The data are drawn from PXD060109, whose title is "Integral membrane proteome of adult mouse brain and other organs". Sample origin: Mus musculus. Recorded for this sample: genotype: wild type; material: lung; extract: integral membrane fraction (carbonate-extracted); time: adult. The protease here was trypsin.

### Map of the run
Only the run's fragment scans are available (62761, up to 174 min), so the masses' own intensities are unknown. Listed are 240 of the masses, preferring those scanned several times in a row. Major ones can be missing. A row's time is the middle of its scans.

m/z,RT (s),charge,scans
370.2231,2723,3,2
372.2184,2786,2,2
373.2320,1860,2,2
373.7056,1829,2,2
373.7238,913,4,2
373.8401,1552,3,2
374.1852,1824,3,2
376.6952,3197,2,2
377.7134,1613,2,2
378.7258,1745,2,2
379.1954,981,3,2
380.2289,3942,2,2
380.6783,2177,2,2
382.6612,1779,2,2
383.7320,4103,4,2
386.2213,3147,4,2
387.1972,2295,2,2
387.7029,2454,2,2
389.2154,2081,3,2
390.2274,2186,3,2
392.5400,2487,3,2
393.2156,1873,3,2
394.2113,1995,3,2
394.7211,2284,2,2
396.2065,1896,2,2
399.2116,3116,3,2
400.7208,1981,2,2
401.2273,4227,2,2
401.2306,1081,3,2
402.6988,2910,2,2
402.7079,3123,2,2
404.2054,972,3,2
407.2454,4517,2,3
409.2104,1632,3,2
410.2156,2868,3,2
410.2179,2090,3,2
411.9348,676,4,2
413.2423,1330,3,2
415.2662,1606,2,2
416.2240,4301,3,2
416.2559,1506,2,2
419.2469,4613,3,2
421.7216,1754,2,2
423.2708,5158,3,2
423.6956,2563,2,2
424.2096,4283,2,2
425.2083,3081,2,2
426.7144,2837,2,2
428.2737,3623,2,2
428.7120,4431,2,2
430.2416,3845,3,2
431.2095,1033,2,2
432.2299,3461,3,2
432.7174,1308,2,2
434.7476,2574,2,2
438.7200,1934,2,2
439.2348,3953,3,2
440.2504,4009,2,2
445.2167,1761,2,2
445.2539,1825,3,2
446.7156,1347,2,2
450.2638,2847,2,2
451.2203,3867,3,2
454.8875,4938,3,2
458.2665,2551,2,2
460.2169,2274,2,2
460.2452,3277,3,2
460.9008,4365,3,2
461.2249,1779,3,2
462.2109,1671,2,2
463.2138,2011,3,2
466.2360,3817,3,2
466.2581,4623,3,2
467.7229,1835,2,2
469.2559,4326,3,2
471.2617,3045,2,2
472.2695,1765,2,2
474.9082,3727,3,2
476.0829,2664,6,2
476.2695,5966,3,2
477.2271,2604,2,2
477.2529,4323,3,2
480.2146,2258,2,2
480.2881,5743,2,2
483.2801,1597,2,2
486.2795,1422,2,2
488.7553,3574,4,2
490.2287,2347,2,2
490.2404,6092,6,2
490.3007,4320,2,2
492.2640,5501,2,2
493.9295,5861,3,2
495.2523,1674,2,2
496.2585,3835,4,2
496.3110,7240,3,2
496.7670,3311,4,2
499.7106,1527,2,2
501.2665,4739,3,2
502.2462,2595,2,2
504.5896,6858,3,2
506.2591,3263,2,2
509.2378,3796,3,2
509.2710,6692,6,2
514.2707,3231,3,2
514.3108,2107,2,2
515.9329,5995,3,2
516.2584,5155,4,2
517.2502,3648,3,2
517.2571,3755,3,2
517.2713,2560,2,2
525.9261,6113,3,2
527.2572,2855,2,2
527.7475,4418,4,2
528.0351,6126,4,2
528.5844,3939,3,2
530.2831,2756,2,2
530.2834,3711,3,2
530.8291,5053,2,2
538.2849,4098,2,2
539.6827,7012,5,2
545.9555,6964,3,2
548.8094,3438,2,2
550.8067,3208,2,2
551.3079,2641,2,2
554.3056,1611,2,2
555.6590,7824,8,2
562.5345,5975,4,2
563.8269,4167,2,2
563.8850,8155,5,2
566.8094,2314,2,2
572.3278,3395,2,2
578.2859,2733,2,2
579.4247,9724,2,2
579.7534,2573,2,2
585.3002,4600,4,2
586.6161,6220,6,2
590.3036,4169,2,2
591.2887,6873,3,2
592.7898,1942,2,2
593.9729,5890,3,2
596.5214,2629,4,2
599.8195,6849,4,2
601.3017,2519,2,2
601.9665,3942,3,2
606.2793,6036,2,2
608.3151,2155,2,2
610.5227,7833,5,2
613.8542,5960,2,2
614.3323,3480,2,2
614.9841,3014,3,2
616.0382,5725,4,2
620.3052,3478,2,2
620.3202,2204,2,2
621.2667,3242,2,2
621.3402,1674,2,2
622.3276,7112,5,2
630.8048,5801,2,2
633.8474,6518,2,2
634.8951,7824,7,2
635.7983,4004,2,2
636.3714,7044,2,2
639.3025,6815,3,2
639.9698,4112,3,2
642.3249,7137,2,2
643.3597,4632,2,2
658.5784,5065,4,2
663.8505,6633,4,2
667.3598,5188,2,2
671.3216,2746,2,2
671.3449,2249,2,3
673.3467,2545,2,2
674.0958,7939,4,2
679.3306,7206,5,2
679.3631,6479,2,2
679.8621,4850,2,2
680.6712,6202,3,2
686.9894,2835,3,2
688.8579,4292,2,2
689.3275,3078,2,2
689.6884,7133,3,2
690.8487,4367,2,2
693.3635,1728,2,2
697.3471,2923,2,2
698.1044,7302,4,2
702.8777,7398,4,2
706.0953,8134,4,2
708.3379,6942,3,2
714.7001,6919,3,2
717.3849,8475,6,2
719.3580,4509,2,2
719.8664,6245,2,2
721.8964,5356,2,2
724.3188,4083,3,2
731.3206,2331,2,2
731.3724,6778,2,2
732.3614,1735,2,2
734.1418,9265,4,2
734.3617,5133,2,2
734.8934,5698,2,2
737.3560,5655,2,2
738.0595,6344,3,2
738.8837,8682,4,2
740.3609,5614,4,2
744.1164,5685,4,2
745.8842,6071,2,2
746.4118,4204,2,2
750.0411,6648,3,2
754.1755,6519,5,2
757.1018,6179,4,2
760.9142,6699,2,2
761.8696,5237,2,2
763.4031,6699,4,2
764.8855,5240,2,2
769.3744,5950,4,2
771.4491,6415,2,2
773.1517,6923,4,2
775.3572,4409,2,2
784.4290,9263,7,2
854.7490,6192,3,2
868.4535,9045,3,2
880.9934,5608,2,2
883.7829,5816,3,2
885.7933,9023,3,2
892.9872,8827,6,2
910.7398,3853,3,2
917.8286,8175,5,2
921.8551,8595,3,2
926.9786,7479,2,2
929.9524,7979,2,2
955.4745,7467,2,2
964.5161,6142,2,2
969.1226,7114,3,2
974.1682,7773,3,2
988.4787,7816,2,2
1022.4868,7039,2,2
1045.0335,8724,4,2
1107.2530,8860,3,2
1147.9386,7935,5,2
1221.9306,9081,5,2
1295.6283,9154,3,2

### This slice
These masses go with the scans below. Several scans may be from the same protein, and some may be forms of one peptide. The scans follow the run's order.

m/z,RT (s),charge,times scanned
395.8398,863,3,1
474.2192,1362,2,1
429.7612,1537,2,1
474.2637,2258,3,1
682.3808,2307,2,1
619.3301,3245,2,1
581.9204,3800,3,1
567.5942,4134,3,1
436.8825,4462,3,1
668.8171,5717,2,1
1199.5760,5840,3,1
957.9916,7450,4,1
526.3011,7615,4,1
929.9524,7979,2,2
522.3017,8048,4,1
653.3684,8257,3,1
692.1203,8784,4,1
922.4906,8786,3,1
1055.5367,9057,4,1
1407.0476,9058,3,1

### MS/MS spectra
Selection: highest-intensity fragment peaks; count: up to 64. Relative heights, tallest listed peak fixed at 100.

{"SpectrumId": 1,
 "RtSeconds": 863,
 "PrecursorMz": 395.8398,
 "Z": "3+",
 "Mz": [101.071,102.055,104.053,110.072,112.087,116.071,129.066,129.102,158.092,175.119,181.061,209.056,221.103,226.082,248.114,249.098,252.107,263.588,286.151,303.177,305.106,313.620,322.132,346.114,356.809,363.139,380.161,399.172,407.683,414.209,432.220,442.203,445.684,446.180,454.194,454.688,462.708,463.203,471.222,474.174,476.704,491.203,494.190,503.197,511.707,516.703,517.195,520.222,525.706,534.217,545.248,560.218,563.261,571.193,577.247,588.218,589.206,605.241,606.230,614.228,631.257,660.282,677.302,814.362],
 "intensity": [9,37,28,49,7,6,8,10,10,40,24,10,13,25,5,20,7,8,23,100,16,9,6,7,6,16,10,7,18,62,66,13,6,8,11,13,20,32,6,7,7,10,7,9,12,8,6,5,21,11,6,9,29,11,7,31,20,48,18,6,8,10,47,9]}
What it could be:
* ENQHNMEQR | 99%
Identified fragments: 101.071 [Imm-Q]; 102.055 [a1]; 104.053 [Imm-M]; 110.072 [Imm-H]; 112.087 [Imm-R-NH3]; 158.092 [y1-NH3]; 175.119 [y1]; 226.082 [b2-H2O]; 252.107 [int(HN)]; 286.151 [y2-NH3]; 303.177 [y2]; 399.172 [y6-NH3++]; 407.683 [y6++]; 414.209 [y3-H2O]; 432.220 [y3]; 462.708 [y7-H2O++]; 463.203 [y7-NH3++]; 491.203 [b4-H2O]; 520.222 [y8-NH3++]; 545.248 [y4-H2O]; 563.261 [y4]; 605.241 [b5-H2O]; 606.230 [b5-NH3]; 660.282 [y5-NH3]; 677.302 [y5]; 814.362 [y6]

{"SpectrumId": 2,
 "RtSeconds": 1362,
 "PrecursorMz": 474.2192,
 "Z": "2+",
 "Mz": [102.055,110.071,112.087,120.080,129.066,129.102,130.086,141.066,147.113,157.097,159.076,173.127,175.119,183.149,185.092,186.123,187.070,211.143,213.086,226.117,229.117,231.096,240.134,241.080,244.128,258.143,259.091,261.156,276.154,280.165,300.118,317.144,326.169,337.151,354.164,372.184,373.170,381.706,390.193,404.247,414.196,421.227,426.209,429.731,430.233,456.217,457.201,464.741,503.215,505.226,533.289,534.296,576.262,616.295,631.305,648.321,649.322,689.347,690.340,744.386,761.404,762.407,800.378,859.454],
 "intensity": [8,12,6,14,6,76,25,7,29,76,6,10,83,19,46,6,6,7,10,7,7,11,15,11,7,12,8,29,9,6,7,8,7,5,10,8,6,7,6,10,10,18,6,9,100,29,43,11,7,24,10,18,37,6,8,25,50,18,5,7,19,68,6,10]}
What it could be:
* EELADENK | 99%
Identified fragments: 102.055 [a1]; 129.102 [y1-H2O]; 130.086 [y1-NH3]; 147.113 [y1]; 231.096 [a2]; 241.080 [b2-H2O]; 244.128 [y2-NH3]; 259.091 [b2]; 261.156 [y2]; 354.164 [b3-H2O]; 373.170 [y3-NH3]; 505.226 [y4]; 576.262 [y5]; 689.347 [y6]; 800.378 [y7-H2O]

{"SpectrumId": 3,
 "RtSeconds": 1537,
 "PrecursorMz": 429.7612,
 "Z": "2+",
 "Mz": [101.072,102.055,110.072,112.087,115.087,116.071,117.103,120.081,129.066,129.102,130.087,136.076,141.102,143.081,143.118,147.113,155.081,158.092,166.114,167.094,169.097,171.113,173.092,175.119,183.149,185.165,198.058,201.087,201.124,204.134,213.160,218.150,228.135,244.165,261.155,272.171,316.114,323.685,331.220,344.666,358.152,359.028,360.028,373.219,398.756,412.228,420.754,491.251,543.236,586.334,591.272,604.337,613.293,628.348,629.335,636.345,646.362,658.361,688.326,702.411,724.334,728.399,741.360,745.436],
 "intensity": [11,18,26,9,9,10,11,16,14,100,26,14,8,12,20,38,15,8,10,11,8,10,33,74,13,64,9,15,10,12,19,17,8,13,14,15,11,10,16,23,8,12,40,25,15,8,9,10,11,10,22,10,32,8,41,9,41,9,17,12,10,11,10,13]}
What it could be:
* IVSVERR | 90%
Identified fragments: 102.055 [Imm-E]; 112.087 [Imm-R-NH3]; 158.092 [y1-NH3]; 175.119 [y1]; 185.165 [a2]; 213.160 [b2]; 323.685 [y5++]; 331.220 [y2]; 373.219 [y6++]; 420.754 [prec-H2O++]; 628.348 [y5-H2O]; 629.335 [y5-NH3]; 646.362 [y5]; 728.399 [y6-NH3]; 745.436 [y6]

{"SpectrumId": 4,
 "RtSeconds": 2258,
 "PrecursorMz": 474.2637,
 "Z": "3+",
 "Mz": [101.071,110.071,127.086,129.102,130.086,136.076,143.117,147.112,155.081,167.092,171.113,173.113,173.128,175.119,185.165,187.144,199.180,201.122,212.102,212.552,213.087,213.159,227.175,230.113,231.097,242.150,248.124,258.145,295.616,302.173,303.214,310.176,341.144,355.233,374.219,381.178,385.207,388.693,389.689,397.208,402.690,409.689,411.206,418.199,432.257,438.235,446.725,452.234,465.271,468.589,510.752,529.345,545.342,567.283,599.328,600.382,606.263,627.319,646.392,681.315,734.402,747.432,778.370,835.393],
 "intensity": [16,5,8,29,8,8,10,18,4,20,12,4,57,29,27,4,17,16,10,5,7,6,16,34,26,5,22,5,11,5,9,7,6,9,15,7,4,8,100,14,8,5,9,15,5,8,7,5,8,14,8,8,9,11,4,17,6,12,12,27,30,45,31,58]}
What it could be:
* RLENNH[Carbamidomethyl]AQLLR | 40%
Identified fragments: 101.071 [Imm-Q]; 110.071 [Imm-H]; 127.086 [b2-NH3++]; 175.119 [y1]; 402.690 [b6-NH3++]; 411.206 [b6++]; 446.725 [b7++]; 468.589 [prec-NH3+++]; 510.752 [b8++]; 529.345 [y4]; 599.328 [a5]; 600.382 [y5]; 627.319 [b5]

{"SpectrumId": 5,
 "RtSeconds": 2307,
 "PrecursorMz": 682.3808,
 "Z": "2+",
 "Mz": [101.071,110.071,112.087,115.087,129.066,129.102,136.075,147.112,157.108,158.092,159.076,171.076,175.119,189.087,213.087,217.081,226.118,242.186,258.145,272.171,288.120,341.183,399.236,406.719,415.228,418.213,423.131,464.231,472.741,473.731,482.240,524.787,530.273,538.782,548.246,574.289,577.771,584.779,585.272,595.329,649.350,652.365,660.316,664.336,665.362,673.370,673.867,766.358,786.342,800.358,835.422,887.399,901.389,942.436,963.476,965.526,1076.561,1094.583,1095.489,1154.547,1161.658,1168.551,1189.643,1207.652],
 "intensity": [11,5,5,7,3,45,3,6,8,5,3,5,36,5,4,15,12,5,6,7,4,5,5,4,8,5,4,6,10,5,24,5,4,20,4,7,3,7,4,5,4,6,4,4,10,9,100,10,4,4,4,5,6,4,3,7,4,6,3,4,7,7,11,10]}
What it could be:
* RLENNHAQLLR | 99%
Identified fragments: 101.071 [Imm-Q]; 110.071 [Imm-H]; 112.087 [Imm-R-NH3]; 157.108 [y1-H2O]; 158.092 [y1-NH3]; 175.119 [y1]; 399.236 [b3]; 418.213 [b7++]; 473.731 [b8-NH3++]; 482.240 [b8++]; 530.273 [b9-NH3++]; 538.782 [b9++]; 595.329 [b10++]; 673.370 [prec-H2O++]; 673.867 [prec-NH3++]; 835.422 [b7]; 963.476 [b8]; 965.526 [y8]; 1076.561 [b9]; 1094.583 [y9]; 1189.643 [b10]; 1207.652 [y10]

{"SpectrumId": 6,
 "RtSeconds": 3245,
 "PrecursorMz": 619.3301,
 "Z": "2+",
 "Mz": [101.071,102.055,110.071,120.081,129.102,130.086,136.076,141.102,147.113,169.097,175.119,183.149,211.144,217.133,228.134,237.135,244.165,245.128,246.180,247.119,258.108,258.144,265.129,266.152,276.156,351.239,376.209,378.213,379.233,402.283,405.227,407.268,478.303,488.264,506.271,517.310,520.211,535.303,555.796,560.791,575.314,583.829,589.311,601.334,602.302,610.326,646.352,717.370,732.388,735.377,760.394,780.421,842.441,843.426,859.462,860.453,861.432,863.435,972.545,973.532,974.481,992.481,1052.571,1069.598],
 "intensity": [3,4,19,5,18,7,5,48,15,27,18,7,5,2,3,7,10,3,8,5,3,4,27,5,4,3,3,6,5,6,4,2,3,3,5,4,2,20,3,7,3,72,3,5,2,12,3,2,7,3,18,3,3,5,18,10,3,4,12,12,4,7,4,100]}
What it could be:
* [Formyl]-VHLQTQQEVK | 90%
Identified fragments: 101.071 [Imm-Q]; 102.055 [Imm-E]; 110.071 [Imm-H]; 129.102 [y1-H2O]; 130.086 [y1-NH3]; 147.113 [y1]; 237.135 [a2]; 246.180 [y2]; 247.119 [b2-H2O]; 265.129 [b2]; 378.213 [b3]; 488.264 [b4-H2O]; 506.271 [b4]; 555.796 [y9++]; 589.311 [b5-H2O]; 610.326 [prec-H2O++]; 717.370 [b6-H2O]; 732.388 [y6]; 735.377 [b6]; 842.441 [y7-H2O]; 843.426 [y7-NH3]; 860.453 [y7]; 863.435 [b7]; 973.532 [y8]; 992.481 [b8]

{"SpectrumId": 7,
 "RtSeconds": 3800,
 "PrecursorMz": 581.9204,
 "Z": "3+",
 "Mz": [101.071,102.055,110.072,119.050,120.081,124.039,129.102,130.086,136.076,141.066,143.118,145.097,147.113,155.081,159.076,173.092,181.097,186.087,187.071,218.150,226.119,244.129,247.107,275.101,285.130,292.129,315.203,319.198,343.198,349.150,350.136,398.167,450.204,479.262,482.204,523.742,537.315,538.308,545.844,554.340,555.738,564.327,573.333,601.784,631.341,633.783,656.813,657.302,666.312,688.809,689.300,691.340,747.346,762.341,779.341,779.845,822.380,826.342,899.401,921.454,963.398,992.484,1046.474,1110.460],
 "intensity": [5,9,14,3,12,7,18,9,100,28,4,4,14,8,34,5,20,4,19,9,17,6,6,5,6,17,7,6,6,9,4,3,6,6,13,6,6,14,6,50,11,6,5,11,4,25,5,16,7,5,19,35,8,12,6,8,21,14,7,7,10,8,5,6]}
What it could be:
* GEYQGVFHC[Carbamidomethyl]AM[Oxidation]ETAK | 99%
Identified fragments: 101.071 [Imm-Q]; 102.055 [Imm-E]; 110.072 [Imm-H]; 120.081 [Imm-F]; 129.102 [y1-H2O]; 130.086 [y1-NH3]; 136.076 [Imm-Y]; 145.097 [int(TA-CO)]; 147.113 [y1]; 155.081 [int(TA-H2O)]; 159.076 [a2]; 173.092 [int(TA)]; 186.087 [int(QG)]; 187.071 [b2]; 218.150 [y2]; 292.129 [int(YQ)]; 319.198 [y3]; 349.150 [int(YQG)]; 350.136 [b3]; 450.204 [y8-CH4SO++]; 482.204 [y8++]; 523.742 [y9-CH4SO++]; 555.738 [y9++]; 601.784 [y11-CH4SO++]; 633.783 [y11++]; 666.312 [y6]; 688.809 [y12-H2O++]; 689.300 [y12-NH3++]; 747.346 [y13-CH4SO++]; 762.341 [y7-CH4SO]; 779.341 [y13++]; 779.845 [y13++ isotope]; 826.342 [y7]; 899.401 [y8-CH4SO]; 963.398 [y8]; 1046.474 [y9-CH4SO]; 1110.460 [y9]

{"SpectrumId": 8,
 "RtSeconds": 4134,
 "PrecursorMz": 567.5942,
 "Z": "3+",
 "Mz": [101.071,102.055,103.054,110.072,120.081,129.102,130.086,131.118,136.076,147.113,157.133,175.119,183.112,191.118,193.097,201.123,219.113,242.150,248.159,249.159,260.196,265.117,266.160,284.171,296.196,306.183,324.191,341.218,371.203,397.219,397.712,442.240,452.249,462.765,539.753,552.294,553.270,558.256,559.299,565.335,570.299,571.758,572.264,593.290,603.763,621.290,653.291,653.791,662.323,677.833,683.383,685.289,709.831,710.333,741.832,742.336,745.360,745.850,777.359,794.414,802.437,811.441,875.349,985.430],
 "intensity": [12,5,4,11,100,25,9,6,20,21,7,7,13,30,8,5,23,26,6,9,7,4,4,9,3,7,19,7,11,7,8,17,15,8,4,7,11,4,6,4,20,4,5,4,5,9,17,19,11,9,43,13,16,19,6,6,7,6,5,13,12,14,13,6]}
What it could be:
* FAIYETM[Oxidation]RDYM[Oxidation]TK | 99%
Identified fragments: 102.055 [Imm-E]; 120.081 [Imm-F]; 129.102 [y1-H2O]; 130.086 [y1-NH3]; 136.076 [Imm-Y]; 147.113 [y1]; 191.118 [a2]; 219.113 [b2]; 248.159 [y2]; 558.256 [y4]; 571.758 [y9-CH4SO++]; 572.264 [b9++]; 603.763 [y9++]; 653.291 [y10-CH4SO++]; 653.791 [b10++]; 685.289 [y10++]; 709.831 [y11-CH4SO++]; 710.333 [y11-CH4SO++ isotope]; 741.832 [y11++]; 742.336 [y11++ isotope]; 777.359 [y12++]

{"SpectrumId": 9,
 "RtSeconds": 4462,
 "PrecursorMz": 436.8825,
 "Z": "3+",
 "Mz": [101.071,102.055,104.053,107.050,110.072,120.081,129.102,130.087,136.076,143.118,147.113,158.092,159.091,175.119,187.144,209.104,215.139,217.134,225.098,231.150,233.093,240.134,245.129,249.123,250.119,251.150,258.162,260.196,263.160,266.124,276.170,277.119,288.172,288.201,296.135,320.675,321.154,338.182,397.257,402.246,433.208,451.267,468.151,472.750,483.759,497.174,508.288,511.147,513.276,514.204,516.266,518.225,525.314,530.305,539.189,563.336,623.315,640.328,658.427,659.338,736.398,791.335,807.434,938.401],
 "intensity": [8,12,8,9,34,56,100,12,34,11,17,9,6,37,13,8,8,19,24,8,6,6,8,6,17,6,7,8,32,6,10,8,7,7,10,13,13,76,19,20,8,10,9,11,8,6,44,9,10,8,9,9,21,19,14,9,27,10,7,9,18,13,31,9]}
What it could be:
* NYSHALDGLYR | 99%
Identified fragments: 110.072 [Imm-H]; 136.076 [Imm-Y]; 158.092 [y1-NH3]; 175.119 [y1]; 250.119 [a2]; 296.135 [int(SHA)]; 321.154 [y2-NH3]; 338.182 [y2]; 451.267 [y3]; 472.750 [y8++]; 508.288 [y4]; 516.266 [y9++]; 623.315 [y5]; 736.398 [y6]; 807.434 [y7]

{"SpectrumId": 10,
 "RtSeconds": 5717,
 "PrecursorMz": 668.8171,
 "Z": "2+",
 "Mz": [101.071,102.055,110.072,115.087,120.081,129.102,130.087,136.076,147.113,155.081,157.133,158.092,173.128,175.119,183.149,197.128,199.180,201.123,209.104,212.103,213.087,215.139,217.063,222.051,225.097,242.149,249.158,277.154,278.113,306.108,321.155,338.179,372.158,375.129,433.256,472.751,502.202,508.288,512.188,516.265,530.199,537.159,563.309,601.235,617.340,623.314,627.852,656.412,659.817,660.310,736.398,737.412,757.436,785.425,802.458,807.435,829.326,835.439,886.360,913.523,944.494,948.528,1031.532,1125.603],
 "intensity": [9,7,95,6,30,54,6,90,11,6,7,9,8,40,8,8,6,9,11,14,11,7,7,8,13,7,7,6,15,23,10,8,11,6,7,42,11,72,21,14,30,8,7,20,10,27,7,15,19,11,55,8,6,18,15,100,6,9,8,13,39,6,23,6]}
Relative to scan 9, this peptide measures about 27.99 Da heavier. Recurring here: that scan's y1, y2, y4, y5, y6, y7, y8++ and y9++.
What it could be:
* [Formyl]-NYSHALDGLYR | 90%
Identified fragments: 110.072 [Imm-H]; 136.076 [Imm-Y]; 158.092 [y1-NH3]; 175.119 [y1]; 209.104 [int(HA)]; 225.097 [int(SH)]; 249.158 [int(LY-CO)]; 277.154 [int(LY)]; 278.113 [a2]; 306.108 [b2]; 321.155 [y2-NH3]; 338.179 [y2]; 375.129 [b3-H2O]; 433.256 [y3-H2O]; 472.751 [y8++]; 502.202 [a4]; 508.288 [y4]; 512.188 [b4-H2O]; 516.265 [y9++]; 530.199 [b4]; 601.235 [b5]; 623.314 [y5]; 659.817 [prec-H2O++]; 660.310 [prec-NH3++]; 736.398 [y6]; 807.435 [y7]; 886.360 [b8]; 944.494 [y8]; 1031.532 [y9]

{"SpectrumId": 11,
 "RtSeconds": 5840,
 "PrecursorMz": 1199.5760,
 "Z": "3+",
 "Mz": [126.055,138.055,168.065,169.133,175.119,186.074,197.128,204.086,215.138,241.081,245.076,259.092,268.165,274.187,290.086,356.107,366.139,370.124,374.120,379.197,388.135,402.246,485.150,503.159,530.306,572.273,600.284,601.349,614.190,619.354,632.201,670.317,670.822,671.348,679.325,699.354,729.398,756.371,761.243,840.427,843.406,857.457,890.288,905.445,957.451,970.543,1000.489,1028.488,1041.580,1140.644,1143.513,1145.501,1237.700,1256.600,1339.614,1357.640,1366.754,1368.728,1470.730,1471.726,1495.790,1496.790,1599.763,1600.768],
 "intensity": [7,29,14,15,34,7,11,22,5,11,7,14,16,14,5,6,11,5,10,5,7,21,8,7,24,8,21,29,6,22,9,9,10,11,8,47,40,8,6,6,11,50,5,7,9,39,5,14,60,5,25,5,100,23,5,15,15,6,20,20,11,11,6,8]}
What it could be:
* RGNNSAVGSNADLTIEEDEEEEPVALQQAQQVR | 99%
Identified fragments: 169.133 [int(PV-CO)]; 175.119 [y1]; 197.128 [int(PV)]; 215.138 [int(LT)]; 241.081 [int(EE-H2O)]; 245.076 [int(ED)]; 259.092 [int(EE)]; 268.165 [int(PVA)]; 274.187 [y2]; 356.107 [int(EED-H2O)]; 370.124 [int(EEE-H2O)]; 374.120 [int(EED)]; 388.135 [int(EEE)]; 402.246 [y3]; 503.159 [int(EEDE)]; 530.306 [y4]; 600.284 [b6]; 619.354 [y11++]; 670.317 [b14-H2O++]; 670.822 [b14-H2O++ isotope]; 679.325 [b14++]; 699.354 [b7]; 729.398 [y6]; 756.371 [b8]; 840.427 [y7-NH3]; 843.406 [b9]; 857.457 [y7]; 957.451 [b10]; 970.543 [y8]; 1000.489 [a11]; 1028.488 [b11]; 1041.580 [y9]; 1140.644 [y10]; 1143.513 [b12]; 1237.700 [y11]; 1256.600 [b13]; 1357.640 [b14]; 1366.754 [y12]; 1470.730 [b15]; 1471.726 [b15 isotope]; 1495.790 [y13]; 1496.790 [y13 isotope]; 1599.763 [b16]; 1600.768 [b16 isotope]

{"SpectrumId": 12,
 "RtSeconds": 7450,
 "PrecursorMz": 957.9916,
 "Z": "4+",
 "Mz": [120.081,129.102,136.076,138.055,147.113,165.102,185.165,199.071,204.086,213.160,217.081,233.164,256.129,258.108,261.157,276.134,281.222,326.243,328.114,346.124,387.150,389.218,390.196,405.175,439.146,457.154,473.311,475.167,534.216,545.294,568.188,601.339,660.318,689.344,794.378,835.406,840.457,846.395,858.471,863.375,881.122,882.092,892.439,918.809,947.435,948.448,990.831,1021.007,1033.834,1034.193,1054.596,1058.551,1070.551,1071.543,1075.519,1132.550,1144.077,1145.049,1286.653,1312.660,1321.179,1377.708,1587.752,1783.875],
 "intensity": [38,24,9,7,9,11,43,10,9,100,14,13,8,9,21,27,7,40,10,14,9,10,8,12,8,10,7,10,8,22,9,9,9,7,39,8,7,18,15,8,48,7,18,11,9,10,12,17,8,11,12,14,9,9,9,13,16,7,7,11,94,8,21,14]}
Against scan 2, the neutral mass is about 2881.51 Da heavier. Shared peaks include scan 2's y1, y2 and y6.
What it could be:
* VLIFQEESEIPASVFVKEPVPSAAEGKEELADENK | 99%
Identified fragments: 120.081 [Imm-F]; 129.102 [y1-H2O]; 147.113 [y1]; 185.165 [a2]; 199.071 [int(ES-H2O)]; 213.160 [b2]; 217.081 [int(ES)]; 256.129 [int(PAS)]; 258.108 [int(QE)]; 261.157 [y2]; 276.134 [int(FQ)]; 326.243 [b3]; 328.114 [int(EES-H2O)]; 346.124 [int(EES)]; 387.150 [int(QEE)]; 389.218 [int(IFQ)]; 390.196 [y3]; 405.175 [int(FQE)]; 473.311 [b4]; 475.167 [int(EESE)]; 534.216 [int(FQEE)]; 689.344 [y6]; 794.378 [y15++]; 835.406 [y16-NH3++]; 881.122 [y25+++]; 892.439 [y17++]; 918.809 [y26+++]; 947.435 [y8]; 948.448 [y18-NH3++]; 990.831 [y28+++]; 1021.007 [y19++]; 1033.834 [y29+++]; 1070.551 [y20++]; 1075.519 [b9]; 1132.550 [y10]; 1144.077 [y21++]; 1312.660 [y25-NH3++]; 1321.179 [y25++]; 1377.708 [b26++]; 1587.752 [y15]; 1783.875 [y17]

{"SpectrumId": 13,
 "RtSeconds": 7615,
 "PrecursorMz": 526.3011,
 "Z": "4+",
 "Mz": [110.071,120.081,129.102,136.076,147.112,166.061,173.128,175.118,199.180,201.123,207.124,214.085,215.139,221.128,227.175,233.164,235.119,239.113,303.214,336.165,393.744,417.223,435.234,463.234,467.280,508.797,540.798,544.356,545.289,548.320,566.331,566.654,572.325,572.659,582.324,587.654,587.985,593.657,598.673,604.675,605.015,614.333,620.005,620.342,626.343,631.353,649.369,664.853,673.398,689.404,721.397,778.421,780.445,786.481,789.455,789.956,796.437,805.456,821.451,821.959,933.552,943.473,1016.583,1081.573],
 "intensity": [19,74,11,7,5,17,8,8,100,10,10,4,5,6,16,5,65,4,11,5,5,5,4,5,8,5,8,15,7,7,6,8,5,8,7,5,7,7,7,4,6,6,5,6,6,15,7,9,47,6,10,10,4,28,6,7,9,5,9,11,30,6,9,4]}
What it could be:
* LIPHTVLTFM[Oxidation]FLEQLRK | 99%
Identified fragments: 110.071 [Imm-H]; 120.081 [Imm-F]; 129.102 [y1-H2O]; 147.112 [y1]; 173.128 [int(TV-CO)]; 199.180 [a2]; 201.123 [int(TV)]; 207.124 [int(PH-CO)]; 215.139 [int(LT)]; 227.175 [b2]; 235.119 [int(PH)]; 239.113 [int(HT)]; 303.214 [y2]; 336.165 [int(PHT)]; 393.744 [y6++]; 435.234 [int(PHTV)]; 467.280 [y7++]; 508.797 [y8-CH4SO++]; 540.798 [y8++]; 544.356 [y4]; 548.320 [int(PHTVL)]; 593.657 [y14+++]; 614.333 [y9++]; 649.369 [int(PHTVLT)]; 664.853 [y10++]; 673.398 [y5]; 721.397 [y11++]; 786.481 [y6]; 789.455 [y13-CH4SO++]; 789.956 [y13-CH4SO++ isotope]; 821.451 [y13++]; 821.959 [y13++ isotope]; 933.552 [y7]; 1016.583 [y8-CH4SO]

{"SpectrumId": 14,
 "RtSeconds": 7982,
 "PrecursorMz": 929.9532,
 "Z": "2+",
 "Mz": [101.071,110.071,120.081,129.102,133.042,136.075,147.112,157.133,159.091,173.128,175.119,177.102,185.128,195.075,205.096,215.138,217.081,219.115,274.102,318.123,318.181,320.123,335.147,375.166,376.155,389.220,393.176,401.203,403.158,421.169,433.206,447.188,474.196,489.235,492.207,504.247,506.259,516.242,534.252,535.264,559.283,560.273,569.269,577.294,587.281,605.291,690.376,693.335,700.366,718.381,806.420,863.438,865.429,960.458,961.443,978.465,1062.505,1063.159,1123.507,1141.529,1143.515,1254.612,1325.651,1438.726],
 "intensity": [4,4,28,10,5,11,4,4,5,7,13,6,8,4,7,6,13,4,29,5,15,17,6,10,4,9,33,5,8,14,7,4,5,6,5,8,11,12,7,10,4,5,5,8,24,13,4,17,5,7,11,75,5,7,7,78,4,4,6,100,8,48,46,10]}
What it could be:
* TDGFLALYN[Deamidated]GLSASLC[Carbamidomethyl]R | 99%
Identified fragments: 120.081 [Imm-F]; 133.042 [Imm-C(cam)]; 136.075 [Imm-Y]; 157.133 [int(LA-CO)]; 175.119 [y1]; 177.102 [int(GF-CO)]; 185.128 [int(LA)]; 205.096 [int(GF)]; 217.081 [b2]; 274.102 [b3]; 318.123 [y2-NH3]; 318.181 [int(GFL)]; 320.123 [int(DGF)]; 335.147 [y2]; 389.220 [int(GFLA)]; 393.176 [a4]; 403.158 [b4-H2O]; 421.169 [b4]; 433.206 [int(DGFL)]; 506.259 [a5]; 516.242 [b5-H2O]; 534.252 [b5]; 535.264 [y4]; 577.294 [a6]; 587.281 [b6-H2O]; 605.291 [b6]; 690.376 [a7]; 693.335 [y6]; 700.366 [b7-H2O]; 718.381 [b7]; 806.420 [y7]; 863.438 [y8]; 960.458 [y9-H2O]; 961.443 [y9-NH3]; 978.465 [y9]; 1123.507 [y10-H2O]; 1141.529 [y10]; 1254.612 [y11]; 1325.651 [y12]; 1438.726 [y13]

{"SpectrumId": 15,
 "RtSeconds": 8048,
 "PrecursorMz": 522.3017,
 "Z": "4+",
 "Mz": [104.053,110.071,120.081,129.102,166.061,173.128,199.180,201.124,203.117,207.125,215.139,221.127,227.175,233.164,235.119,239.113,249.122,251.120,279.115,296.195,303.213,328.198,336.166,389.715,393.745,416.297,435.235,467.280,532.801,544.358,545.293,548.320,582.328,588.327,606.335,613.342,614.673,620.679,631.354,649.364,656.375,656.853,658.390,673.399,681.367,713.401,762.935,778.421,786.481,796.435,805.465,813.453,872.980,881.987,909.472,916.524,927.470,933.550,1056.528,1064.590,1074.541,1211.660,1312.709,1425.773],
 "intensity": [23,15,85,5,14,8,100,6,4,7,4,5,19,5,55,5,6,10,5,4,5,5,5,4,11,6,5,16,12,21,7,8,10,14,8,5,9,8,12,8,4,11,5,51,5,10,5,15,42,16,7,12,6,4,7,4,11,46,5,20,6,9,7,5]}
Relative to scan 13, the neutral mass is about 16.00 Da lighter. The peaks in common include that scan's b2, y2, y4, y5, y6, y6++, y7 and y7++. Moved by the same mass, divided by the ion's charge: that scan's y8++ to 532.801, y9++ to 606.335, y10++ to 656.853, y11++ to 713.401, y13++ to 813.453.
What it could be:
* LIPHTVLTFMFLEQLRK | 99%
Identified fragments: 104.053 [Imm-M]; 110.071 [Imm-H]; 120.081 [Imm-F]; 129.102 [y1-H2O]; 173.128 [int(TV-CO)]; 199.180 [a2]; 201.124 [int(TV)]; 207.125 [int(PH-CO)]; 215.139 [int(LT)]; 221.127 [int(TF-CO)]; 227.175 [b2]; 235.119 [int(PH)]; 239.113 [int(HT)]; 249.122 [int(TF)]; 251.120 [int(FM-CO)]; 279.115 [int(FM)]; 303.213 [y2]; 328.198 [y5-H2O++]; 336.166 [int(PHT)]; 393.745 [y6++]; 416.297 [y3]; 435.235 [int(PHTV)]; 467.280 [y7++]; 532.801 [y8++]; 544.358 [y4]; 548.320 [int(PHTVL)]; 588.327 [y14+++]; 606.335 [y9++]; 620.679 [y15+++]; 649.364 [int(PHTVLT)]; 656.375 [y5-NH3]; 656.853 [y10++]; 673.399 [y5]; 713.401 [y11++]; 762.935 [y12++]; 786.481 [y6]; 813.453 [y13++]; 872.980 [y14-H2O++]; 881.987 [y14++]; 916.524 [y7-NH3]; 933.550 [y7]; 1064.590 [y8]; 1211.660 [y9]; 1312.709 [y10]

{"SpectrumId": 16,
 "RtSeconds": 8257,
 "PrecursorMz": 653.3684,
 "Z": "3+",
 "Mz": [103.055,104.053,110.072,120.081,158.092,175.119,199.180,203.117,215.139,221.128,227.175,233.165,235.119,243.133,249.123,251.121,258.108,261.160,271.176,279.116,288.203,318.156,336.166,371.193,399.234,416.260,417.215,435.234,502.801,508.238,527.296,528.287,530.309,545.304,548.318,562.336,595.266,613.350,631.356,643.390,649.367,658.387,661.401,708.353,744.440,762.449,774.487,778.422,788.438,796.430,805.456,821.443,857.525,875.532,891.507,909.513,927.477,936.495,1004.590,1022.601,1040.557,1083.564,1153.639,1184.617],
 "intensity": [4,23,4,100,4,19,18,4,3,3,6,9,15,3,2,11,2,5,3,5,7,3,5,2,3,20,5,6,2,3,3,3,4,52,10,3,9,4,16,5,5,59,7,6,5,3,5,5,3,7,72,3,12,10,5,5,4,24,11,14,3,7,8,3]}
Relative to scan 15, this peptide measures about 128.09 Da lighter. Shared peaks include that scan's b2. Moved by the same mass: scan 15's y2 to 175.119 (y1 here), y3 to 288.203 (y2 here), y4 to 416.260 (y3 here), y5 to 545.304 (y4 here), y6 to 658.387 (y5 here).
What it could be:
* LIPHTVLTFMFLEQLR | 99%
Identified fragments: 104.053 [Imm-M]; 110.072 [Imm-H]; 120.081 [Imm-F]; 158.092 [y1-NH3]; 175.119 [y1]; 199.180 [a2]; 215.139 [int(LT)]; 221.128 [int(TF-CO)]; 227.175 [b2]; 233.165 [int(FL-CO)]; 235.119 [int(PH)]; 243.133 [int(LE)]; 249.123 [int(TF)]; 251.121 [int(FM-CO)]; 258.108 [int(EQ)]; 261.160 [int(FL)]; 271.176 [y2-NH3]; 279.116 [int(FM)]; 288.203 [y2]; 318.156 [int(PHT-H2O)]; 336.166 [int(PHT)]; 371.193 [int(LEQ)]; 399.234 [y3-NH3]; 416.260 [y3]; 435.234 [int(PHTV)]; 502.801 [b9-H2O++]; 527.296 [y4-H2O]; 545.304 [y4]; 548.318 [int(PHTVL)]; 562.336 [b5]; 643.390 [b6-H2O]; 649.367 [int(PHTVLT)]; 658.387 [y5]; 661.401 [b6]; 774.487 [b7]; 805.456 [y6]; 857.525 [b8-H2O]; 875.532 [b8]; 936.495 [y7]; 1004.590 [b9-H2O]; 1022.601 [b9]; 1083.564 [y8]; 1153.639 [b10]; 1184.617 [y9]

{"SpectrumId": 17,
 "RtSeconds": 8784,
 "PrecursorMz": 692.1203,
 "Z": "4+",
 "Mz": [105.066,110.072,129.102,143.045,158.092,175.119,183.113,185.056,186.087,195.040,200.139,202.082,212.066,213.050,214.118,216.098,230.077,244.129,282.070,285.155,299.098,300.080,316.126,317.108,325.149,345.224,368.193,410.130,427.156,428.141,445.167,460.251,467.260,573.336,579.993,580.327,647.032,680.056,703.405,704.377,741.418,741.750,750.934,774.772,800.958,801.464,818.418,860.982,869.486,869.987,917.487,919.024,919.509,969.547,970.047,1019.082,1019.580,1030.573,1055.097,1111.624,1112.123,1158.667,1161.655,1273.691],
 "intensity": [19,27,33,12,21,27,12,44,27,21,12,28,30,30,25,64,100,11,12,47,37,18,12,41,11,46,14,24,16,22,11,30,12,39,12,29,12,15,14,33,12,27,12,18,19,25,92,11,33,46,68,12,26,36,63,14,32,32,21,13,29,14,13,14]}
What it could be:
* DNSQVNAVTVHTLLDKLVNMLDAVR | 99%
Identified fragments: 110.072 [Imm-H]; 158.092 [y1-NH3]; 175.119 [y1]; 186.087 [int(NA)]; 202.082 [a2]; 212.066 [b2-H2O]; 213.050 [b2-NH3]; 214.118 [int(VN)]; 216.098 [int(SQ)]; 230.077 [b2]; 244.129 [int(DK)]; 285.155 [int(VNA)]; 299.098 [b3-H2O]; 300.080 [b3-NH3]; 317.108 [b3]; 345.224 [y3]; 427.156 [b4-H2O]; 428.141 [b4-NH3]; 445.167 [b4]; 460.251 [y4]; 573.336 [y5]; 579.993 [y15+++]; 703.405 [y19+++]; 704.377 [y6]; 741.418 [y20+++]; 741.750 [y20+++ isotope]; 800.958 [y14++]; 801.464 [y14++ isotope]; 818.418 [y7]; 860.982 [y15-NH3++]; 869.486 [y15++]; 869.987 [y15++ isotope]; 917.487 [y8]; 919.024 [y16++]; 969.547 [y17++]; 970.047 [y17++ isotope]; 1019.082 [y18++]; 1019.580 [y18++ isotope]; 1030.573 [y9]; 1111.624 [y20++]; 1112.123 [y20++ isotope]; 1158.667 [y10]; 1273.691 [y11]

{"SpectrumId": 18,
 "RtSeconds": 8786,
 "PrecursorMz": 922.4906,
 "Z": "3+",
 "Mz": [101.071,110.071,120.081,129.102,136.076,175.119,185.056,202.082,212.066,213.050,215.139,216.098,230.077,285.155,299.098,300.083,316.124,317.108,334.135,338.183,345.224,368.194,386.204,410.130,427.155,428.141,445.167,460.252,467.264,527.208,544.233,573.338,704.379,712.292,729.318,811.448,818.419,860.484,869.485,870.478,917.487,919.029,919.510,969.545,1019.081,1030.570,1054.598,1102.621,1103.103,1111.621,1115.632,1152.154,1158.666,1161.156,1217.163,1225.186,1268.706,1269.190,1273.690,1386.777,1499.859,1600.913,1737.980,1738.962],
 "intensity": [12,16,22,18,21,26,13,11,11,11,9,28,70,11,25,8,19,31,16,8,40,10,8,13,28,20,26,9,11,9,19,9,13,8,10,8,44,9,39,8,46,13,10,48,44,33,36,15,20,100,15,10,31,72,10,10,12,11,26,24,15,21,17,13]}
Same neutral mass as scan 17, in a different charge state and at about the same time. The peaks in common include that scan's y9, y10, y11, y15++, y16++, y17++, y18++ and y20++.
What it could be:
* DNSQVNAVTVHTLLDKLVNMLDAVR | 99%
Identified fragments: 101.071 [Imm-Q]; 110.071 [Imm-H]; 175.119 [y1]; 202.082 [a2]; 212.066 [b2-H2O]; 213.050 [b2-NH3]; 215.139 [int(TL)]; 216.098 [int(SQ)]; 230.077 [b2]; 285.155 [int(VNA)]; 299.098 [b3-H2O]; 300.083 [b3-NH3]; 317.108 [b3]; 338.183 [int(TVH)]; 345.224 [y3]; 386.204 [int(NAVT)]; 427.155 [b4-H2O]; 428.141 [b4-NH3]; 445.167 [b4]; 460.252 [y4]; 527.208 [b5-NH3]; 544.233 [b5]; 573.338 [y5]; 704.379 [y6]; 712.292 [b7-NH3]; 729.318 [b7]; 818.419 [y7]; 860.484 [y15-H2O++]; 869.485 [y15++]; 917.487 [y8]; 919.029 [y16++]; 969.545 [y17++]; 1019.081 [y18++]; 1030.570 [y9]; 1054.598 [y19++]; 1102.621 [y20-H2O++]; 1103.103 [y20-NH3++]; 1111.621 [y20++]; 1152.154 [y21-H2O++]; 1158.666 [y10]; 1161.156 [y21++]; 1225.186 [y22++]; 1268.706 [y23++]; 1273.690 [y11]; 1386.777 [y12]; 1499.859 [y13]; 1600.913 [y14]; 1737.980 [y15]

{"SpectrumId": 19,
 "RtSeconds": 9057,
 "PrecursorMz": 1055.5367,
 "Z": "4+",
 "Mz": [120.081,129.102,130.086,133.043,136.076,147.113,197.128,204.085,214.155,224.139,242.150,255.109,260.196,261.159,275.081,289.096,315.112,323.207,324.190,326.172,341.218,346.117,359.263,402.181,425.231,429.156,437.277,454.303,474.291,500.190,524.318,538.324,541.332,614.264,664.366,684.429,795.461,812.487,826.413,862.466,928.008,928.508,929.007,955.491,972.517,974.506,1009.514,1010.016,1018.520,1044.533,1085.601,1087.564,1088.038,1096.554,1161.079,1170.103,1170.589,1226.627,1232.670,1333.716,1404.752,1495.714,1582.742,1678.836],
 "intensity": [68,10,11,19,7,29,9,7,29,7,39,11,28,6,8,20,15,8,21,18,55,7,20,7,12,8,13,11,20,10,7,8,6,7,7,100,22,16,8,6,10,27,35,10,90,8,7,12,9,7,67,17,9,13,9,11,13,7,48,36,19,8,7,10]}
What it could be:
* QLVLSTGYLSDNIFTHFVSSFIAGGC[Carbamidomethyl]ATFLC[Carbamidomethyl]QPLDVLK | 90%
Identified fragments: 120.081 [Imm-F]; 129.102 [y1-H2O]; 130.086 [y1-NH3]; 133.043 [Imm-C(cam)]; 136.076 [Imm-Y]; 147.113 [y1]; 214.155 [a2]; 224.139 [b2-H2O]; 242.150 [b2]; 260.196 [y2]; 261.159 [int(IF)]; 275.081 [int(GGC[Carbamidomethyl])]; 289.096 [int(C[Carbamidomethyl]Q)]; 323.207 [b3-H2O]; 324.190 [b3-NH3]; 326.172 [int(PLD)]; 341.218 [b3]; 346.117 [int(AGGC[Carbamidomethyl])]; 359.263 [y3]; 402.181 [int(LC[Carbamidomethyl]Q)]; 437.277 [b4-NH3]; 454.303 [b4]; 474.291 [y4]; 538.324 [int(PLDVL)]; 541.332 [b5]; 684.429 [y6]; 795.461 [y7-NH3]; 812.487 [y7]; 862.466 [b8]; 955.491 [y8-NH3]; 972.517 [y8]; 1009.514 [b18-H2O++]; 1010.016 [b18-NH3++]; 1018.520 [b18++]; 1085.601 [y9]; 1096.554 [b20-H2O++]; 1170.589 [b21-NH3++]; 1226.627 [b22-H2O++]; 1232.670 [y10]; 1333.716 [y11]; 1678.836 [y15]

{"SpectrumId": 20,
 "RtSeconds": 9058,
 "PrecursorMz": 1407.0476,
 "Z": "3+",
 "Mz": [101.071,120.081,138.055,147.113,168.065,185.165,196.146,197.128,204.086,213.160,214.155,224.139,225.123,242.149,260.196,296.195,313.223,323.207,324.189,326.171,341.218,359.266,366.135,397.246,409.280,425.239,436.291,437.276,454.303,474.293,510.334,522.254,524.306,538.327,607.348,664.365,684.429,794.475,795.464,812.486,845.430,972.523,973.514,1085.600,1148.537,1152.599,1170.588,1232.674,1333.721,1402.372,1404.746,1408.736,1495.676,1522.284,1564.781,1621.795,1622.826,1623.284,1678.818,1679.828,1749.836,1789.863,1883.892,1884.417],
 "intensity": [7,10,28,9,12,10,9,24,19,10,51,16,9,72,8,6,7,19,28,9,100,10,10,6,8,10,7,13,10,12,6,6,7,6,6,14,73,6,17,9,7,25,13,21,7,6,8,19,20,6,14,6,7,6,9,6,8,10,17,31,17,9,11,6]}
The same neutral mass as scan 19, at another charge and at about the same time. Recurring here: scan 19's y4, y6, y7, y8, y9, y10, y11 and y15.
What it could be:
* QLVLSTGYLSDNIFTHFVSSFIAGGC[Carbamidomethyl]ATFLC[Carbamidomethyl]QPLDVLK | 99%
Identified fragments: 101.071 [a1]; 120.081 [Imm-F]; 147.113 [y1]; 185.165 [int(LV-CO)]; 213.160 [int(LV)]; 214.155 [a2]; 224.139 [b2-H2O]; 225.123 [b2-NH3]; 242.149 [b2]; 260.196 [y2]; 313.223 [a3]; 323.207 [b3-H2O]; 324.189 [b3-NH3]; 326.171 [int(PLD)]; 341.218 [b3]; 359.266 [y3]; 425.239 [int(PLDV)]; 436.291 [b4-H2O]; 437.276 [b4-NH3]; 454.303 [b4]; 474.293 [y4]; 524.306 [b5-NH3]; 538.327 [int(PLDVL)]; 684.429 [y6]; 794.475 [y7-H2O]; 795.464 [y7-NH3]; 812.486 [y7]; 845.430 [b8-NH3]; 972.523 [y8]; 1085.600 [y9]; 1170.588 [b21-NH3++]; 1232.674 [y10]; 1333.721 [y11]; 1404.746 [b13]; 1564.781 [y13]; 1621.795 [y14]; 1678.818 [y15]; 1679.828 [y15 isotope]

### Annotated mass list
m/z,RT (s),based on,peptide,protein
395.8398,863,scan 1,ENQHNMEQR,Cavin2
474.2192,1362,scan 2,EELADENK,Cavin2
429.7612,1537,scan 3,IVSVERR,Cavin2
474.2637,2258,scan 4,RLENNH[Carbamidomethyl]AQLLR (only a guess),"Cavin2, if the peptide is right"
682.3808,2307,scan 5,RLENNHAQLLR,Cavin2
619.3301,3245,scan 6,[Formyl]-VHLQTQQEVK,Slc25a10
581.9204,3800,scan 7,GEYQGVFHC[Carbamidomethyl]AM[Oxidation]ETAK,Slc25a10
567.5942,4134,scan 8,FAIYETM[Oxidation]RDYM[Oxidation]TK,Slc25a10
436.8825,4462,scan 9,NYSHALDGLYR,Slc25a10
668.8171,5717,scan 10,[Formyl]-NYSHALDGLYR,Slc25a10
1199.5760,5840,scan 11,RGNNSAVGSNADLTIEEDEEEEPVALQQAQQVR,Cavin2
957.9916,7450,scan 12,VLIFQEESEIPASVFVKEPVPSAAEGKEELADENK,Cavin2
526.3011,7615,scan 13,LIPHTVLTFM[Oxidation]FLEQLRK,Slc25a10
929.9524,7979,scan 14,TDGFLALYN[Deamidated]GLSASLC[Carbamidomethyl]R,Slc25a10
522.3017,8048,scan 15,LIPHTVLTFMFLEQLRK,Slc25a10
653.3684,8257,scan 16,LIPHTVLTFMFLEQLR,Slc25a10
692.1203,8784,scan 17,DNSQVNAVTVHTLLDKLVNMLDAVR,Cavin2
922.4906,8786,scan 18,DNSQVNAVTVHTLLDKLVNMLDAVR,Cavin2
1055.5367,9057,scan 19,QLVLSTGYLSDNIFTHFVSSFIAGGC[Carbamidomethyl]ATFLC[Carbamidomethyl]QPLDVLK,Slc25a10
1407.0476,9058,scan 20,QLVLSTGYLSDNIFTHFVSSFIAGGC[Carbamidomethyl]ATFLC[Carbamidomethyl]QPLDVLK,Slc25a10

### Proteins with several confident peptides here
- Scans 1, 2, 3, 5, 11, 12, 17 and 18: 7 peptides of Caveolae-associated protein 2 (Cavin2, Q63918). These scans cover residues 49-82, 141-151, 157-191, 262-268 and 355-387 of its 418 residues. Scan 4 may belong here too.
- Scans 6, 7, 8, 9, 10, 13, 14, 15, 16, 19 and 20: 8 peptides of Mitochondrial dicarboxylate carrier (Slc25a10, Q9QZD8). These scans cover residues 31-40, 53-69, 78-90, 139-149, 186-223, 231-245 and 262-278 of its 287 residues.